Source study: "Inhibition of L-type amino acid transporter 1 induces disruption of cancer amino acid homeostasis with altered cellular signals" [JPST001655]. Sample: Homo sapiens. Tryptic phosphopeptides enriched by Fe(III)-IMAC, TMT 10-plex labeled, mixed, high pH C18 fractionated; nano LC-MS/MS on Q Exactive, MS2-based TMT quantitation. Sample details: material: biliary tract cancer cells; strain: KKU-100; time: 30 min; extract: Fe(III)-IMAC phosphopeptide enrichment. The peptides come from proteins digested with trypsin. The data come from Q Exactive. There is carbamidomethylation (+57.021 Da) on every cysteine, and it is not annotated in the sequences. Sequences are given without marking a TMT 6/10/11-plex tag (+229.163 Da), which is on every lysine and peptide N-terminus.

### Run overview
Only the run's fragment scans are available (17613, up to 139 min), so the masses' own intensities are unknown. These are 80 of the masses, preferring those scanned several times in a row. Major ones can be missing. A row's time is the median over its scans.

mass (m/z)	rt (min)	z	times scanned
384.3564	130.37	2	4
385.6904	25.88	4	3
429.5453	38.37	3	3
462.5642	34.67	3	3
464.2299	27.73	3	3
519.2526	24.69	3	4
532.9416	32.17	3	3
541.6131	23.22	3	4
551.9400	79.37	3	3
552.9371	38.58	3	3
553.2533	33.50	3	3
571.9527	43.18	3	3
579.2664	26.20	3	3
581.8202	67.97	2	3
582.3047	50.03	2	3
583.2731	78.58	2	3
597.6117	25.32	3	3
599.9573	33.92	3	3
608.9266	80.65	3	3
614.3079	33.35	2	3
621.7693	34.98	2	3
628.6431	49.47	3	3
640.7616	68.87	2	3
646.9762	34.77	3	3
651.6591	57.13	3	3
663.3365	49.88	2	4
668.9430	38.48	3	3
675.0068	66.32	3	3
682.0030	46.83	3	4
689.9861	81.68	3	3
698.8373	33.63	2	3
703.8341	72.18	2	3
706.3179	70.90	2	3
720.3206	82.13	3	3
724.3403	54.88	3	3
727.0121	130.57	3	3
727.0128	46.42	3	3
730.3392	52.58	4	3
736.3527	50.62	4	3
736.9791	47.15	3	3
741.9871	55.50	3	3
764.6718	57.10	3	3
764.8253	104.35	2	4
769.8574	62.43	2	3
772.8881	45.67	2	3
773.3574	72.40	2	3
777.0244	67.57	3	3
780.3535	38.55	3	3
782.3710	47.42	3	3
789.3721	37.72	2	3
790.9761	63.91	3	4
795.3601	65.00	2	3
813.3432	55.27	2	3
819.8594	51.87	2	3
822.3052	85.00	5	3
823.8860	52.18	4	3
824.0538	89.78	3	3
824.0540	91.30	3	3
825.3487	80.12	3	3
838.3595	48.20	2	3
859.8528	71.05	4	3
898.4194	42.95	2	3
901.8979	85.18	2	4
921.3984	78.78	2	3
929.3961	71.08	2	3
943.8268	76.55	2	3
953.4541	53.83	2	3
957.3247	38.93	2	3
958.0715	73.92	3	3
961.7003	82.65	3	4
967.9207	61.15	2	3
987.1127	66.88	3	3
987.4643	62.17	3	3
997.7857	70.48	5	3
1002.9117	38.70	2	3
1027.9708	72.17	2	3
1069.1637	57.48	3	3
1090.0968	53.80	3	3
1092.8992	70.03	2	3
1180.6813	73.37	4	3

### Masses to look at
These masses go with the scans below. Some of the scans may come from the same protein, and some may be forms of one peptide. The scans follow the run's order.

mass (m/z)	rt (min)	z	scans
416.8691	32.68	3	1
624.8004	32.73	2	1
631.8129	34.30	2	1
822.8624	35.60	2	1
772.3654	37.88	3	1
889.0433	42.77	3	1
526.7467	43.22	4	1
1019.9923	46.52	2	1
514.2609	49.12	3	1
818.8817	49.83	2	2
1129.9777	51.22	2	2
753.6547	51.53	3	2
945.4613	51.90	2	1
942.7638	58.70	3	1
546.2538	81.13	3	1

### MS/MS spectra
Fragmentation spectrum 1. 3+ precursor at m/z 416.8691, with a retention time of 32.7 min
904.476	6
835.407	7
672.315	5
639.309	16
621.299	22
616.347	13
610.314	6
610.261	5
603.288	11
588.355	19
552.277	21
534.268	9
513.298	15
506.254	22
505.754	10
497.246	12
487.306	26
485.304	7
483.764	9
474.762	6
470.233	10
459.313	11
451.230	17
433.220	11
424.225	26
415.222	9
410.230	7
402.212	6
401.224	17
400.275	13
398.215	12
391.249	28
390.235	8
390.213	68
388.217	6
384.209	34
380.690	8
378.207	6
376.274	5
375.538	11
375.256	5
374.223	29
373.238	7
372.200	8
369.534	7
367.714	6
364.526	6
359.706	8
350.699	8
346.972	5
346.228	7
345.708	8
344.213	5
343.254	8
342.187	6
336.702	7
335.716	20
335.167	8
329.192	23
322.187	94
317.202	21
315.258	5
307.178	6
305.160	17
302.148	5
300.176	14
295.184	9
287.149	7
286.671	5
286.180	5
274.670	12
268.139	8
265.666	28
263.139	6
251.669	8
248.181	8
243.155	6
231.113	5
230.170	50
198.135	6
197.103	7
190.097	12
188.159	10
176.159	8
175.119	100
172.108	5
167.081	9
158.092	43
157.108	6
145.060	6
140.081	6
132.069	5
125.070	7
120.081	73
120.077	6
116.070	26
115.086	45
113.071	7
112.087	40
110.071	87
Explained peaks: y1 +R 175.119 | y2 +F 322.187 | y3 +E 451.230 | y4 +T 552.277 | b1 +S 317.202 | b2 +G 374.223 | b3++ +R 265.666 | y1-H2O 157.108 | y1-NH3 158.092 | y2-NH3 305.160 | y3-H2O 433.220 | y4-H2O 534.268 | y5-H3PO4 621.299 | b3-NH3 513.298 | b4-H3PO4++ 300.176 | b5-H3PO4++ 350.699 | b6-H3PO4++ 415.222 | a2 346.228 | precursor-H3PO4+++ 384.209 | R-NH3 immonium 112.087 | F immonium 120.081 | whole tag 230.170
Best candidate: SGRS[Phospho]TEFR
How sure: probable

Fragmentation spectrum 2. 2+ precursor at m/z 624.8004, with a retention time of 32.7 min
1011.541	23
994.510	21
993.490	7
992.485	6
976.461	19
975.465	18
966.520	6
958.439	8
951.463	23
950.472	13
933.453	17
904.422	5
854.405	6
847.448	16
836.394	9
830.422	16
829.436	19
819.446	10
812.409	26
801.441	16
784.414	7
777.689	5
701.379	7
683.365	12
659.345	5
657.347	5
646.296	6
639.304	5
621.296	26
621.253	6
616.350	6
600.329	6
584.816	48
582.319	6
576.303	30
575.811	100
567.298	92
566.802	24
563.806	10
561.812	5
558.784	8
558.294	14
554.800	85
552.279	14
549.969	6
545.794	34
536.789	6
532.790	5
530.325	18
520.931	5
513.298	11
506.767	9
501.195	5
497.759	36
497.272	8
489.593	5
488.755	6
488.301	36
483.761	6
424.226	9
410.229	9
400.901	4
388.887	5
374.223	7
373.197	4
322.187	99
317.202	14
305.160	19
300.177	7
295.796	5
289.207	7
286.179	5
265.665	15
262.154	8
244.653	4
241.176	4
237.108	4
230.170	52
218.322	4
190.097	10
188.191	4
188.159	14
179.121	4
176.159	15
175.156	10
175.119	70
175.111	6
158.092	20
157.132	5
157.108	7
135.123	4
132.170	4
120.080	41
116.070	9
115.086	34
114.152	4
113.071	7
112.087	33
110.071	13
Same neutral mass as scan 1, in a different charge state and at about the same time. The peaks in common include scan 1's b1, b2, y1, y2 and y4.
Explained peaks: y1 +R 175.119 | y2 +F 322.187 | y4 +TE 552.279 | b1 +S 317.202 | b2 +G 374.223 | b3 +R 530.325 | y1-H2O 157.108 | y1-NH3 158.092 | y2-NH3 305.160 | y5-H3PO4 621.296 | b3-NH3 513.298 | b4-H3PO4++ 300.177 | b6-H3PO4 829.436 | b7-H3PO4++ 488.755 | a1 289.207 | precursor-H3PO4++ 575.811 | R-NH3 immonium 112.087 | F immonium 120.080 | whole tag 230.170
Best candidate: SGRS[Phospho]TEFR
How sure: probable

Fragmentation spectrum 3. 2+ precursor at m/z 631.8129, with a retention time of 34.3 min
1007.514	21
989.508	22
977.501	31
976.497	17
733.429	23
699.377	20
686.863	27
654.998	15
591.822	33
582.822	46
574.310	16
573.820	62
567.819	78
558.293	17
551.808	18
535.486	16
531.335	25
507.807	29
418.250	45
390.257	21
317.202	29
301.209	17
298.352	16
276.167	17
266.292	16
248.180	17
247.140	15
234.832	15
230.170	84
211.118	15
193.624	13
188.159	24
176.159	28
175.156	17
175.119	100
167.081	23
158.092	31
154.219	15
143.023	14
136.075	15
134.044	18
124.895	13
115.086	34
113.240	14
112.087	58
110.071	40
Explained peaks: y1 +R 175.119 | y2 +T 276.167 | b1 +S 317.202 | b2 +T 418.250 | b3 +I 531.335 | b5 +TT 733.429 | y1-NH3 158.092 | a2 390.257 | precursor-H3PO4++ 582.822 | R-NH3 immonium 112.087 | whole tag 230.170
Best candidate: STITTSS[Phospho]TR
How sure: uncertain
Other contenders: STITTS[Phospho]STR (outside chance); STITT[Phospho]SSTR (outside chance); STIT[Phospho]TSSTR (outside chance)

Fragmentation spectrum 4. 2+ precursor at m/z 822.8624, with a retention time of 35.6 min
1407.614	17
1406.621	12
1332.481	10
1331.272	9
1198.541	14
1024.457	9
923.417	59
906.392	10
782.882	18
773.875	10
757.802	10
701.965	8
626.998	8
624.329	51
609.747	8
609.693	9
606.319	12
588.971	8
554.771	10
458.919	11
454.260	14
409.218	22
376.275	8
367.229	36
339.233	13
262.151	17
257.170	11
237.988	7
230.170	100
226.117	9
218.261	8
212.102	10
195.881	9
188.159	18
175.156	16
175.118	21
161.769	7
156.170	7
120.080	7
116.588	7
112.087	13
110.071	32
Explained peaks: y1 +R 175.118 | y2 +S 262.151 | y3 +F 409.218 | y8 923.417 | y9 +T 1024.457 | b1 +H 367.229 | b2 +S 454.260 | y8-NH3 906.392 | b4-H3PO4 624.329 | b9-H2O++ 609.747 | a1 339.233 | precursor-H3PO4++ 773.875 | int(PN) 212.102 | H immonium 110.071 | R-NH3 immonium 112.087 | F immonium 120.080 | whole tag 230.170
Best candidate: HSS[Phospho]TPNSSEFSR
How sure: uncertain
Other contenders: HSST[Phospho]PNSSEFSR (uncertain)

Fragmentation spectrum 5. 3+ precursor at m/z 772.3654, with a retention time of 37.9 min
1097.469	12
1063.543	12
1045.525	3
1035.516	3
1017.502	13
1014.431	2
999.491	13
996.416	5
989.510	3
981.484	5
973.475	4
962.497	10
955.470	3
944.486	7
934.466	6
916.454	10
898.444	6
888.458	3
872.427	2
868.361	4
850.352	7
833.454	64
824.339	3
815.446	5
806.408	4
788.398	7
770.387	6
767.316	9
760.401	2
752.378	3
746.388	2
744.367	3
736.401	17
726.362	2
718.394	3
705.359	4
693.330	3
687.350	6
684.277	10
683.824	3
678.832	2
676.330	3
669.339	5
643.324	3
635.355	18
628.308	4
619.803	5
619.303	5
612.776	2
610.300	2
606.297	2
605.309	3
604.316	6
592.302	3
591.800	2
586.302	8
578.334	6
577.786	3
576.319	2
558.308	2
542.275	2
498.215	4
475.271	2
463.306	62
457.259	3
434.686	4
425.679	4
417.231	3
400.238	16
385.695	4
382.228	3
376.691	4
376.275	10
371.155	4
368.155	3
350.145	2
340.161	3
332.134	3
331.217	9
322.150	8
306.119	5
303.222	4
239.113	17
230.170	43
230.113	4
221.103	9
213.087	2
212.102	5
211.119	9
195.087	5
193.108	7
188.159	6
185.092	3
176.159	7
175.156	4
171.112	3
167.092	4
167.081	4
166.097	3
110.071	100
Explained peaks: y1 +K 376.275 | y2 +S 463.306 | y3 +D 578.334 | y4 +G 635.355 | y5 +T 736.401 | y6 +P 833.454 | y6++ 417.231 | y7 +E 962.497 | y8 +T 1063.543 | b1 +T 331.217 | b2 +S[Phospho] 498.215 | b4 +GE 684.277 | b7 +TTQ 1014.431 | y5-H2O 718.394 | y6-H2O 815.446 | y7-H2O 944.486 | y8-H2O 1045.525 | y9-H2O++ 591.800 | b2-H3PO4 400.238 | b3-H3PO4 457.259 | b4-H3PO4 586.302 | b5-H3PO4 687.350 | b5-H2O 767.316 | b6-H3PO4 788.398 | b6-H2O 868.361 | b7-H3PO4 916.454 | b7-H2O 996.416 | b8-H3PO4 1017.502 | b8-H2O 1097.469 | b9-H3PO4++ 577.786 | b10-H3PO4++ 628.308 | a1 303.222 | int(TH-CO) 211.119 | int(TQ-H2O) 212.102 | int(TH-H2O) 221.103 | int(TQ) 230.113 | int(TH) 239.113 | int(THT-H2O) 322.150 | int(THT) 340.161 | int(HTE-H2O) 350.145 | int(HTE) 368.155 | int(PTGD) 371.155 | H immonium 110.071 | whole tag 230.170 | y9-H2O++ iso1 592.302
Best candidate: TS[Phospho]GETTQTHTEPTGDSK
How sure: probable

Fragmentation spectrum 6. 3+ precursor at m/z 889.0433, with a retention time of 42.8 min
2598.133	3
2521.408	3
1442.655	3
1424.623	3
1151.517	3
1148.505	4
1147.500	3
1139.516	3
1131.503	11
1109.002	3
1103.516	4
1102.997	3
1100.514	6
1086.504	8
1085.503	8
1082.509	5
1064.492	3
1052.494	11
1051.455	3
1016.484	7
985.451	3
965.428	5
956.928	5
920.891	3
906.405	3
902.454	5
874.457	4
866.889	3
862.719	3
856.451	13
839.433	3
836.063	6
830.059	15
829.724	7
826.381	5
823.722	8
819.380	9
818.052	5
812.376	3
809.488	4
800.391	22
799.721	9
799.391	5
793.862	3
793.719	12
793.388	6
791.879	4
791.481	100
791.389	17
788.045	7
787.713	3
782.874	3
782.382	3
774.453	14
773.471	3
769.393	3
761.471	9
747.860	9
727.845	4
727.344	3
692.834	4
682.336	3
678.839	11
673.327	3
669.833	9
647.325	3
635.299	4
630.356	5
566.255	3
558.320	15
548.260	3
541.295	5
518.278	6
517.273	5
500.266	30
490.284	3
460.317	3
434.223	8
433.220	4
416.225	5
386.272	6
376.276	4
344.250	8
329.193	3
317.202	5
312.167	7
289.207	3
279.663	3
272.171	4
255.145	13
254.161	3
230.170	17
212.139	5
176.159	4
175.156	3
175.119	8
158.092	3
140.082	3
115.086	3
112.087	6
Explained peaks: y1 +R 175.119 | y2 +P 272.171 | y3 +G 329.193 | y4 +S 416.225 | y5 +T 517.273 | y6 +L 630.356 | y8 +PE 856.451 | y9 +C 1016.484 | b1 +R 386.272 | b3 +GD 558.320 | b3++ 279.663 | b6 +SQE 902.454 | y1-NH3 158.092 | y2-H2O 254.161 | y2-NH3 255.145 | y3-NH3 312.167 | y8-NH3 839.433 | y10-H3PO4 1085.503 | y12-H3PO4++ 669.833 | b3-NH3 541.295 | b8-H3PO4 1131.503 | b8-H3PO4++ 566.255 | b10-H3PO4++ 692.834 | a6 874.457 | R-NH3 immonium 112.087 | whole tag 230.170 | y10-H3PO4 iso1 1086.504
Best candidate: RGDSQECS[Phospho]PRS[Phospho]CPELTSGPR
How sure: secure

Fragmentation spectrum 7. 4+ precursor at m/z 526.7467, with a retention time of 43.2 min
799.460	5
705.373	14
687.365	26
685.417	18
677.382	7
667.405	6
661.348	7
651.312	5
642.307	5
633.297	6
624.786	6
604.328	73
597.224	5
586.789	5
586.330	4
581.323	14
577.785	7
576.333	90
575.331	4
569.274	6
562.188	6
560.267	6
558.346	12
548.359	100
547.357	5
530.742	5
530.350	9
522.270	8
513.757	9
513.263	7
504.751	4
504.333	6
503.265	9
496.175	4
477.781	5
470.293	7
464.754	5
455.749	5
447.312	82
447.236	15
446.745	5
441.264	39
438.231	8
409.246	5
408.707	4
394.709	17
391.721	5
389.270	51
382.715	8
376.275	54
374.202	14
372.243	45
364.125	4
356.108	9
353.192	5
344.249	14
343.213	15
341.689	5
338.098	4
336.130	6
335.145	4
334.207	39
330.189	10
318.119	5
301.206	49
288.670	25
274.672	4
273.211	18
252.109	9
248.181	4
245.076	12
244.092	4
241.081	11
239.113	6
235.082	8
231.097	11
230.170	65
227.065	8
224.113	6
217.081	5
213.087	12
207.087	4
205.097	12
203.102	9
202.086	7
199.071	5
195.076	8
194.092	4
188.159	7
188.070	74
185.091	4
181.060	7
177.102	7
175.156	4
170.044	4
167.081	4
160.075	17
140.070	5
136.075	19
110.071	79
Explained peaks: y1 +K 376.275 | y2 +A 447.312 | y3 +T 548.359 | y4 +H 685.417 | y4++ 343.213 | y5 +N 799.460 | y6++ +E 464.754 | y7++ +D 522.270 | y8++ +E 586.789 | y9++ +E 651.312 | b1 +A 301.206 | b2 +A 372.243 | y3-H2O 530.350 | y4-H2O 667.405 | y4-H2O++ 334.207 | y5-NH3++ 391.721 | y6-H2O++ 455.749 | y7-H2O++ 513.263 | y7-NH3++ 513.757 | y8-H2O++ 577.785 | y9-H2O++ 642.307 | b3-H3PO4 441.264 | b4-H3PO4 604.328 | b5-H3PO4 705.373 | a1 273.211 | a2 344.249 | int(TE-CO) 203.102 | int(TE-H2O) 213.087 | int(ED-CO) 217.081 | int(NH-CO) 224.113 | int(ED-H2O) 227.065 | int(TE) 231.097 | int(HT) 239.113 | int(EN) 244.092 | int(ED) 245.076 | int(NH) 252.109 | int(DENH) 496.175 | H immonium 110.071 | Y immonium 136.075 | whole tag 230.170
Best candidate: AAS[Phospho]YTEEDENHTAK
How sure: probable

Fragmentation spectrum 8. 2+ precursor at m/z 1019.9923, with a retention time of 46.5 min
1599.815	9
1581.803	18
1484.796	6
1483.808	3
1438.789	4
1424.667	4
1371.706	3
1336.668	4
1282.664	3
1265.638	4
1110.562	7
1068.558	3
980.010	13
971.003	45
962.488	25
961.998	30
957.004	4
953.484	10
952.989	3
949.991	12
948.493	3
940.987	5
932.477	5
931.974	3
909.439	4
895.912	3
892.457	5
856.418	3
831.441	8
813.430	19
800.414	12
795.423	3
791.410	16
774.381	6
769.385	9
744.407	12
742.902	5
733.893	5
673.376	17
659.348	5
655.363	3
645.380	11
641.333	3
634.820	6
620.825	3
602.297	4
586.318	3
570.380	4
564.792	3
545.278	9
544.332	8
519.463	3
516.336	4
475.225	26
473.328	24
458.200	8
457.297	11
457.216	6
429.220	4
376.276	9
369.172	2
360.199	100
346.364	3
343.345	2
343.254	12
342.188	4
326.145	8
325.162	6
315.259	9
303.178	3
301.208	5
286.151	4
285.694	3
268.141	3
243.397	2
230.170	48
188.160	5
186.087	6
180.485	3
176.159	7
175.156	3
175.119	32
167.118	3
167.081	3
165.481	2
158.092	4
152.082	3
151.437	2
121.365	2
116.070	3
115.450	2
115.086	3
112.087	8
Explained peaks: y1 +R 175.119 | y2 +Q 303.178 | y3 +G 360.199 | y4 +N[Deamidated] 475.225 | y6 +AI 659.348 | b1 +L 343.254 | b2 +N 457.297 | b3 +S 544.332 | b4 +E 673.376 | b5 +A 744.407 | b6 +S 831.441 | y1-NH3 158.092 | y2-NH3 286.151 | y3-H2O 342.188 | y4-H2O 457.216 | y4-NH3 458.200 | y10-H3PO4 1110.562 | y12-H3PO4++ 634.820 | b4-H2O 655.363 | b6-H2O 813.430 | b10-H3PO4 1282.664 | b12-H3PO4++ 733.893 | b13-H3PO4 1581.803 | b13-H3PO4++ 791.410 | a1 315.259 | a3 516.336 | a4 645.380 | precursor-H3PO4++ 971.003 | int(GQ) 186.087 | R-NH3 immonium 112.087 | whole tag 230.170
Best candidate: LNSEASPS[Phospho]REAIN[Deamidated]GQR
How sure: probable

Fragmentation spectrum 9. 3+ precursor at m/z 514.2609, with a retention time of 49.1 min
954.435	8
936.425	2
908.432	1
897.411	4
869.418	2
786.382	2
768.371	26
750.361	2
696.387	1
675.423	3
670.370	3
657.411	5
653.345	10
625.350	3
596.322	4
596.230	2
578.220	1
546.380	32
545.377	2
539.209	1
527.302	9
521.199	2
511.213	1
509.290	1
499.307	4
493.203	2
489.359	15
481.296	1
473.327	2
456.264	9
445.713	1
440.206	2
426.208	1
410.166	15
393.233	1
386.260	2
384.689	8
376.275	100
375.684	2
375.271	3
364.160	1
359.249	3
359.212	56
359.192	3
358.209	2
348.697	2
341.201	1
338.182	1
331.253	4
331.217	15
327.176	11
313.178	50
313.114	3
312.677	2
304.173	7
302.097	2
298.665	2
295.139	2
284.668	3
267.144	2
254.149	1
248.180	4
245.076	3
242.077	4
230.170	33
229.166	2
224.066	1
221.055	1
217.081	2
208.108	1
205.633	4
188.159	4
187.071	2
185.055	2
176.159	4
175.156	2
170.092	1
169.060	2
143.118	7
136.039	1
Explained peaks: y1 +K 376.275 | y2 +I 489.359 | y3 +G 546.380 | y4 +E 675.423 | b1 +E 359.212 | b2 +P 456.264 | b3 +A 527.302 | y1-NH3 359.249 | y4-H2O 657.411 | b3-H2O 509.290 | b4-H3PO4 596.322 | b5-H3PO4 653.345 | b6-H3PO4 768.371 | b7-H3PO4 897.411 | b8-H3PO4 954.435 | a1 331.217 | a3 499.307 | int(EG-H2O) 169.060 | int(EG) 187.071 | int(DE-CO) 217.081 | int(DE) 245.076 | int(GDE) 302.097 | whole tag 230.170
Best candidate: EPAS[Phospho]GDEGIK
How sure: secure

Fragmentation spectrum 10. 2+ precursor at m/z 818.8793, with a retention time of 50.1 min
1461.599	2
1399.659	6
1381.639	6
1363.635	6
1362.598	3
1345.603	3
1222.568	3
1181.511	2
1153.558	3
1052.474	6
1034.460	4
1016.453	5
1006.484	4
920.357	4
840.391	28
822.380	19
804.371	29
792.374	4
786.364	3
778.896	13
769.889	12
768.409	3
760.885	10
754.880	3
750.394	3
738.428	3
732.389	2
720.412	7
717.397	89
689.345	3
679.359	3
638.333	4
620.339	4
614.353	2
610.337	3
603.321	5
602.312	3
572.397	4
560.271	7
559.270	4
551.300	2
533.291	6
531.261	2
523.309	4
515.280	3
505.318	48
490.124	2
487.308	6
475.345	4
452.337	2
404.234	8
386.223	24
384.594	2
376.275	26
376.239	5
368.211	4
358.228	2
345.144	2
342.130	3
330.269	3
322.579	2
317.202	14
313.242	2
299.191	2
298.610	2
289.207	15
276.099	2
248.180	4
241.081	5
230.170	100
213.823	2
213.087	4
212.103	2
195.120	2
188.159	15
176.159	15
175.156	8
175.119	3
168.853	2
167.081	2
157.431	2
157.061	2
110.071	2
Explained peaks: y1 +K 376.275 | y2 +E 505.318 | y3 +D 620.339 | y4 +P 717.397 | b1 +S 317.202 | b2 +S 404.234 | b3 +F 551.300 | b4 +S 638.333 | b6 +S[Phospho]D 920.357 | y2-H2O 487.308 | y3-NH3 603.321 | y9-H3PO4 1222.568 | b2-H2O 386.223 | b3-H2O 533.291 | b6-H3PO4 822.380 | b8-H3PO4 1034.460 | a1 289.207 | a2 376.239 | a3 523.309 | a4 610.337 | precursor-H3PO4++ 769.889 | int(DP) 213.087 | int(PDE) 342.130 | whole tag 230.170
Best candidate: SSFSS[Phospho]DPDEK
How sure: probable

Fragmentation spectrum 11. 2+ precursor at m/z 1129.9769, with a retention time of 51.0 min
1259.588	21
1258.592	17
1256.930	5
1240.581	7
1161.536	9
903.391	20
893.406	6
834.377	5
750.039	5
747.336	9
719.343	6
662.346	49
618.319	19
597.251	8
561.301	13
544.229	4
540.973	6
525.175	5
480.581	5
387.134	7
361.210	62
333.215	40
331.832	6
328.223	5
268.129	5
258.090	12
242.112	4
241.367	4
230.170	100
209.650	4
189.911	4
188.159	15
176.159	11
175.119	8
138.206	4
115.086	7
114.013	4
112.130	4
Explained peaks: y1 +R 175.119 | y5 561.301 | y6 +T 662.346 | y11 1161.536 | y12 +P 1258.592 | b1 +M 361.210 | b4 +PCE 747.336 | y12-H2O 1240.581 | b6-H3PO4 903.391 | a1 333.215 | a4 719.343 | int(PC) 258.090 | int(PCE) 387.134 | int(PPESAD) 597.251 | whole tag 230.170 | y12 iso1 1259.588
Best candidate: MPCESS[Phospho]PPESADTPTSTR
How sure: probable

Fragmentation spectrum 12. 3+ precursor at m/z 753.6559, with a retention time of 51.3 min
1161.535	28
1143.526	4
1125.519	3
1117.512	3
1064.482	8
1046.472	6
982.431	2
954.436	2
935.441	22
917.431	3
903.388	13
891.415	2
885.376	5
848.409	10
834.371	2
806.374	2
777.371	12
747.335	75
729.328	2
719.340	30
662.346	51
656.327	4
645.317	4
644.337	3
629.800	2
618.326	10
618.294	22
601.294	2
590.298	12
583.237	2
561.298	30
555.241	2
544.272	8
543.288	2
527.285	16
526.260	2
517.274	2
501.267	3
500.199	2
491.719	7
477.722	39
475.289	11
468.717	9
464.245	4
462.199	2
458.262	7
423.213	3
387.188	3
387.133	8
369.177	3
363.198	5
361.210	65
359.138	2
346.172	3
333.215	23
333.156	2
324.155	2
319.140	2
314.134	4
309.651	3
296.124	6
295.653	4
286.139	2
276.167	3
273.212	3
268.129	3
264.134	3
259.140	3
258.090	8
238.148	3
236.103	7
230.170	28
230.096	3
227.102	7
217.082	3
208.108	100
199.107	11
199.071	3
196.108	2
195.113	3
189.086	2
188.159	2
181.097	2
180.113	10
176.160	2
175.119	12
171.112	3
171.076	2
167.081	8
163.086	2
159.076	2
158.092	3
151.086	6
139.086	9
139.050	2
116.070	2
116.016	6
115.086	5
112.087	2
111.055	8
Same neutral mass as scan 11, in a different charge state and at about the same time. Recurring here: that scan's b1, b4, y1, y5, y6 and y11.
Explained peaks: y1 +R 175.119 | y2 +T 276.167 | y3 +S 363.198 | y4 +T 464.245 | y5 +P 561.298 | y6 +T 662.346 | y7 +D 777.371 | y8 +A 848.409 | y9 +S 935.441 | y10 +E 1064.482 | y11 +P 1161.535 | y12++ +P 629.800 | b1 +M 361.210 | b2 +P 458.262 | b3 +C 618.294 | b4 +E 747.335 | b5 +S 834.371 | y1-NH3 158.092 | y2-NH3 259.140 | y3-NH3 346.172 | y5-H2O 543.288 | y5-NH3 544.272 | y6-H2O 644.337 | y6-NH3 645.317 | y9-H2O 917.431 | y10-H2O 1046.472 | y11-H2O 1143.526 | b4-H2O 729.328 | b6-H3PO4 903.388 | a1 333.215 | a3 590.298 | a4 719.340 | a5 806.374 | int(SA) 159.076 | int(TS-H2O) 171.076 | int(TP-CO) 171.112 | int(TP-H2O) 181.097 | int(TS) 189.086 | int(PP) 195.113 | int(ES-H2O) 199.071 | int(TP) 199.107 | int(ES) 217.082 | int(PE) 227.102 | int(PC-CO) 230.096 | int(PC) 258.090 | int(PTS-H2O) 268.129 | int(PTS) 286.139 | int(PES-H2O) 296.124 | int(PES) 314.134 | int(PPE) 324.155 | int(PCE) 387.133 | int(TPTS) 387.188 | int(PESAD) 500.199 | R-NH3 immonium 112.087 | whole tag 230.170
Best candidate: MPCESS[Phospho]PPESADTPTSTR
How sure: secure

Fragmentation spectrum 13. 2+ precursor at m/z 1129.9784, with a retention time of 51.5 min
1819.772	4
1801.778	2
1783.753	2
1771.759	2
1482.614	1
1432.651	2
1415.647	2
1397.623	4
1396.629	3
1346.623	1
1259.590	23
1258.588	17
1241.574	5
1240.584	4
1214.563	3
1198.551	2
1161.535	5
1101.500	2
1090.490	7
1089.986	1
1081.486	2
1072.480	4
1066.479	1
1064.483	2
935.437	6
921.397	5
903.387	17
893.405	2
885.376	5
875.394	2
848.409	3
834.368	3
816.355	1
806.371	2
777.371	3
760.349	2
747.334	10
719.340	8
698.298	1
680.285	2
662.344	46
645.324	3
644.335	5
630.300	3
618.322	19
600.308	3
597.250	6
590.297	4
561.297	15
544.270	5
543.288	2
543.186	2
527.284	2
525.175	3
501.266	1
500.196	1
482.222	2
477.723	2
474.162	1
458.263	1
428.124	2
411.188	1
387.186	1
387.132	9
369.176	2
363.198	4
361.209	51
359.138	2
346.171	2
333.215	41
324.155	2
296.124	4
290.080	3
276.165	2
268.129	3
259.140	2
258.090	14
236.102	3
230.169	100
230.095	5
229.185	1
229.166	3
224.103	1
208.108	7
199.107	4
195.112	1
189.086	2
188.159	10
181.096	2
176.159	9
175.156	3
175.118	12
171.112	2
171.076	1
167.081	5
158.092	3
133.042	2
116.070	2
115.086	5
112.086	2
The same precursor as scan 11. Recurring here: scan 11's b1, b4, y1, y5, y6, y11 and y12.
Explained peaks: y1 +R 175.118 | y2 +T 276.165 | y3 +S 363.198 | y5 +PT 561.297 | y6 +T 662.344 | y7 +D 777.371 | y8 +A 848.409 | y9 +S 935.437 | y10 +E 1064.483 | y11 +P 1161.535 | y12 +P 1258.588 | b1 +M 361.209 | b2 +P 458.263 | b4 +CE 747.334 | b5 +S 834.368 | y1-NH3 158.092 | y2-NH3 259.140 | y3-NH3 346.171 | y5-H2O 543.288 | y5-NH3 544.270 | y6-H2O 644.335 | y6-NH3 645.324 | y7-NH3 760.349 | y12-H2O 1240.584 | b5-H2O 816.355 | b6-H3PO4 903.387 | a1 333.215 | a3 590.297 | a4 719.340 | a5 806.371 | int(TS-H2O) 171.076 | int(TP-CO) 171.112 | int(TP-H2O) 181.096 | int(TS) 189.086 | int(PP) 195.112 | int(TP) 199.107 | int(PC-CO) 230.095 | int(PC) 258.090 | int(CE) 290.080 | int(PPE) 324.155 | int(PCE) 387.132 | int(TPTS) 387.186 | int(PPES) 411.188 | int(PCES) 474.162 | int(PPESA) 482.222 | int(PESAD) 500.196 | int(PPESAD) 597.250 | R-NH3 immonium 112.086 | C(cam) immonium 133.042 | whole tag 230.169 | y12 iso1 1259.590
Best candidate: MPCESS[Phospho]PPESADTPTSTR
How sure: secure

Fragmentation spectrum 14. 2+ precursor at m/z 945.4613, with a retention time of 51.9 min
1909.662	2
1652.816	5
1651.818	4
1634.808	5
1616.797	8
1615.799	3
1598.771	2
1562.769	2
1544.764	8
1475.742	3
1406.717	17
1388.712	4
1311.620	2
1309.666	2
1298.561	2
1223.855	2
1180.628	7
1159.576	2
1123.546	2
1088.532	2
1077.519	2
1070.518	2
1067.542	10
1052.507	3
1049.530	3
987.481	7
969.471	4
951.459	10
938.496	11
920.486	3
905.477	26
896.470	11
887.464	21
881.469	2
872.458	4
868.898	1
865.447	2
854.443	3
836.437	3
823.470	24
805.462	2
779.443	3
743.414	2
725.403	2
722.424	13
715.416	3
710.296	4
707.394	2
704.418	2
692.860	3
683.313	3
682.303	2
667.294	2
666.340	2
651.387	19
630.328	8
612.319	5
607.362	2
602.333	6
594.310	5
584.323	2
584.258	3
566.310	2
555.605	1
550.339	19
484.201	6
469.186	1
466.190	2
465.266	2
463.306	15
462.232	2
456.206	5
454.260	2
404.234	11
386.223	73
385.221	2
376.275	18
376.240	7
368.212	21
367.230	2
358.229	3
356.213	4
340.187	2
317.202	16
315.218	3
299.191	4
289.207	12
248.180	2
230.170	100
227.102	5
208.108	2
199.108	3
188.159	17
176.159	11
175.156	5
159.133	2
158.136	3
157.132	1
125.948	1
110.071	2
Explained peaks: y1 +K 376.275 | y2 +S 463.306 | y3 +S 550.339 | y4 +T 651.387 | y5 +A 722.424 | y6 +T 823.470 | y7 +D 938.496 | y8 +E 1067.542 | y9 +L 1180.628 | y10 +E 1309.666 | y11 +P 1406.717 | b1 +S 317.202 | b2 +S[Phospho] 484.201 | b4 +PE 710.296 | y5-H2O 704.418 | y6-H2O 805.462 | y7-H2O 920.486 | y8-H2O 1049.530 | y11-H2O 1388.712 | y12-H3PO4 1475.742 | b2-H3PO4 386.223 | b2-H2O 466.190 | b4-H3PO4 612.319 | b5-H3PO4 725.403 | b6-H3PO4 854.443 | b7-H3PO4 969.471 | b8-H3PO4 1070.518 | a1 289.207 | a2 456.206 | a4 682.303 | precursor-H3PO4++ 896.470 | int(PE-CO) 199.108 | int(PE) 227.102 | int(PEL) 340.187 | int(PELED) 584.258 | whole tag 230.170
Best candidate: SS[Phospho]PELEDTATSSK
How sure: secure

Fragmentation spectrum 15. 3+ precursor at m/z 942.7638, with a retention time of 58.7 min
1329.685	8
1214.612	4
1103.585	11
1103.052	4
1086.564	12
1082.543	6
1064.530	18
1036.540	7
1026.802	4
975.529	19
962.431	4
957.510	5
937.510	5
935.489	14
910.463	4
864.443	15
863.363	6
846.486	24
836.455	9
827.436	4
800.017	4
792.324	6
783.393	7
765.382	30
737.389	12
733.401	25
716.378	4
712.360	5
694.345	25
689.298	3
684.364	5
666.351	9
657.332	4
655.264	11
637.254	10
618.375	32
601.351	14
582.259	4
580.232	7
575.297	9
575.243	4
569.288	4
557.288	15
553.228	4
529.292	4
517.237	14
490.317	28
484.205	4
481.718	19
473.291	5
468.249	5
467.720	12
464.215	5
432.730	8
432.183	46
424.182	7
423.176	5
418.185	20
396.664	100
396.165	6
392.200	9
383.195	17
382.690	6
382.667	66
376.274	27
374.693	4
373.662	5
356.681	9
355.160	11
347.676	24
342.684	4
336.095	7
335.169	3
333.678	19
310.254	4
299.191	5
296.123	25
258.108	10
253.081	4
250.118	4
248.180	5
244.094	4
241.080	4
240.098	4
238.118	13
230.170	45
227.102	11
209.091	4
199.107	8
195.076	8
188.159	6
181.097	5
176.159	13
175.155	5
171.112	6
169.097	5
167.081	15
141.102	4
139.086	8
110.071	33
Explained peaks: y1 +K 376.274 | y2 +N 490.317 | y3 +Q 618.375 | y4 +D 733.401 | y5 +L 846.486 | y6 +E 975.529 | y7 +Q 1103.585 | y9 +PE 1329.685 | b5 655.264 | b6 +H 792.324 | b6++ 396.664 | b7 +A 863.363 | b7++ 432.183 | b8 +V 962.431 | b8++ 481.718 | b9++ +A 517.237 | y2-NH3 473.291 | y3-NH3 601.351 | y4-NH3 716.378 | y6-H2O 957.510 | y7-NH3 1086.564 | y8-H2O 1214.612 | b4-H2O 580.232 | b5-H3PO4 557.288 | b5-H2O 637.254 | b6-H3PO4 694.345 | b6-H3PO4++ 347.676 | b7-H3PO4 765.382 | b7-H3PO4++ 383.195 | b7-H2O++ 423.176 | b8-H3PO4 864.443 | b8-H3PO4++ 432.730 | b9-H3PO4 935.489 | b9-H3PO4++ 468.249 | b10-H3PO4 1064.530 | int(PA-CO) 141.102 | int(PA) 169.097 | int(AV) 171.112 | int(EP-CO) 199.107 | int(EP-H2O) 209.091 | int(EP) 227.102 | int(EQ-H2O) 240.098 | int(DQ) 244.094 | int(EQ) 258.108 | int(PAS[Phospho]) 336.095 | int(PEQ) 355.160 | int(PEQE) 484.205 | H immonium 110.071 | whole tag 230.170
Best candidate: S[Phospho]GGSGHAVAEPAS[Phospho]PEQELDQNK
How sure: secure

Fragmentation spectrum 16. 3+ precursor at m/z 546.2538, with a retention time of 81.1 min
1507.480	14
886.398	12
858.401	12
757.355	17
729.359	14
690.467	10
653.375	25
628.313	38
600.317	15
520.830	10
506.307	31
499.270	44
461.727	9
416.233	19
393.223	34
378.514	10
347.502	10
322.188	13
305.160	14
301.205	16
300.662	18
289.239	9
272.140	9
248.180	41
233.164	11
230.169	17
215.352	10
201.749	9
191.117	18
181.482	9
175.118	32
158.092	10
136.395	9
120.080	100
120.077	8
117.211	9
Explained peaks: y1 +R 175.118 | y2 +F 322.188 | y3 +A 393.223 | y4 +L 506.307 | y5 +F 653.375 | y8+++ +EEE 347.502 | b1 +A 301.205 | b2 +D 416.233 | y1-NH3 158.092 | y2-NH3 305.160 | b3-H3PO4 499.270 | b4-H3PO4 628.313 | b5-H3PO4 757.355 | b6-H3PO4 886.398 | F immonium 120.080 | whole tag 230.169
Best candidate: ADT[Phospho]EEEFLAFR
How sure: secure

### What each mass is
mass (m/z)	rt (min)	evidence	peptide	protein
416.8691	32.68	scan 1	SGRS[Phospho]TEFR	MKI67
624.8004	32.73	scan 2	SGRS[Phospho]TEFR	MKI67
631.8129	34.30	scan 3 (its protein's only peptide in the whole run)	STITTSS[Phospho]TR (site uncertain)	DSG2 (rests on one peptide)
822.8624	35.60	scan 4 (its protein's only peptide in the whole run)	HSS[Phospho]TPNSSEFSR (site uncertain)	SREK1IP1 (rests on one peptide)
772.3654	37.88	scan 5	TS[Phospho]GETTQTHTEPTGDSK	MKI67
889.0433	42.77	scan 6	RGDSQECS[Phospho]PRS[Phospho]CPELTSGPR	CHAF1A
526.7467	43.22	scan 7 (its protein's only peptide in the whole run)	AAS[Phospho]YTEEDENHTAK	DSG2 (rests on one peptide)
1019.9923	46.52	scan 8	LNSEASPS[Phospho]REAIN[Deamidated]GQR	CHAF1A
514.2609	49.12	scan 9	EPAS[Phospho]GDEGIK	MKI67
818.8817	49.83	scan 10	SSFSS[Phospho]DPDEK	MKI67
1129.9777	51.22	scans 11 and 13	MPCESS[Phospho]PPESADTPTSTR	MKI67
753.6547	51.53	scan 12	MPCESS[Phospho]PPESADTPTSTR	MKI67
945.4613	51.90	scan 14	SS[Phospho]PELEDTATSSK	MKI67
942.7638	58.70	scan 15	S[Phospho]GGSGHAVAEPAS[Phospho]PEQELDQNK	MKI67
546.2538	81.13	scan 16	ADT[Phospho]EEEFLAFR	MKI67

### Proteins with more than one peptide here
- Scans 1, 2, 5, 9, 10, 11, 12, 13, 14, 15 and 16: 8 peptides of Proliferation marker protein Ki-67 (MKI67, P46013). These scans cover residues 127-136, 296-317, 875-882, 1371-1388, 1762-1772, 2504-2520, 2635-2644 and 2827-2839 of its 3256 residues.
- Scans 3 and 7: 2 peptides of Desmoglein-2 (DSG2, Q14126). These scans cover residues 780-793 and 1098-1106 of its 1118 residues.
- Scans 6 and 8: 2 peptides of Chromatin assembly factor 1 subunit A (CHAF1A, Q13111). These scans cover residues 136-151 and 196-215 of its 956 residues.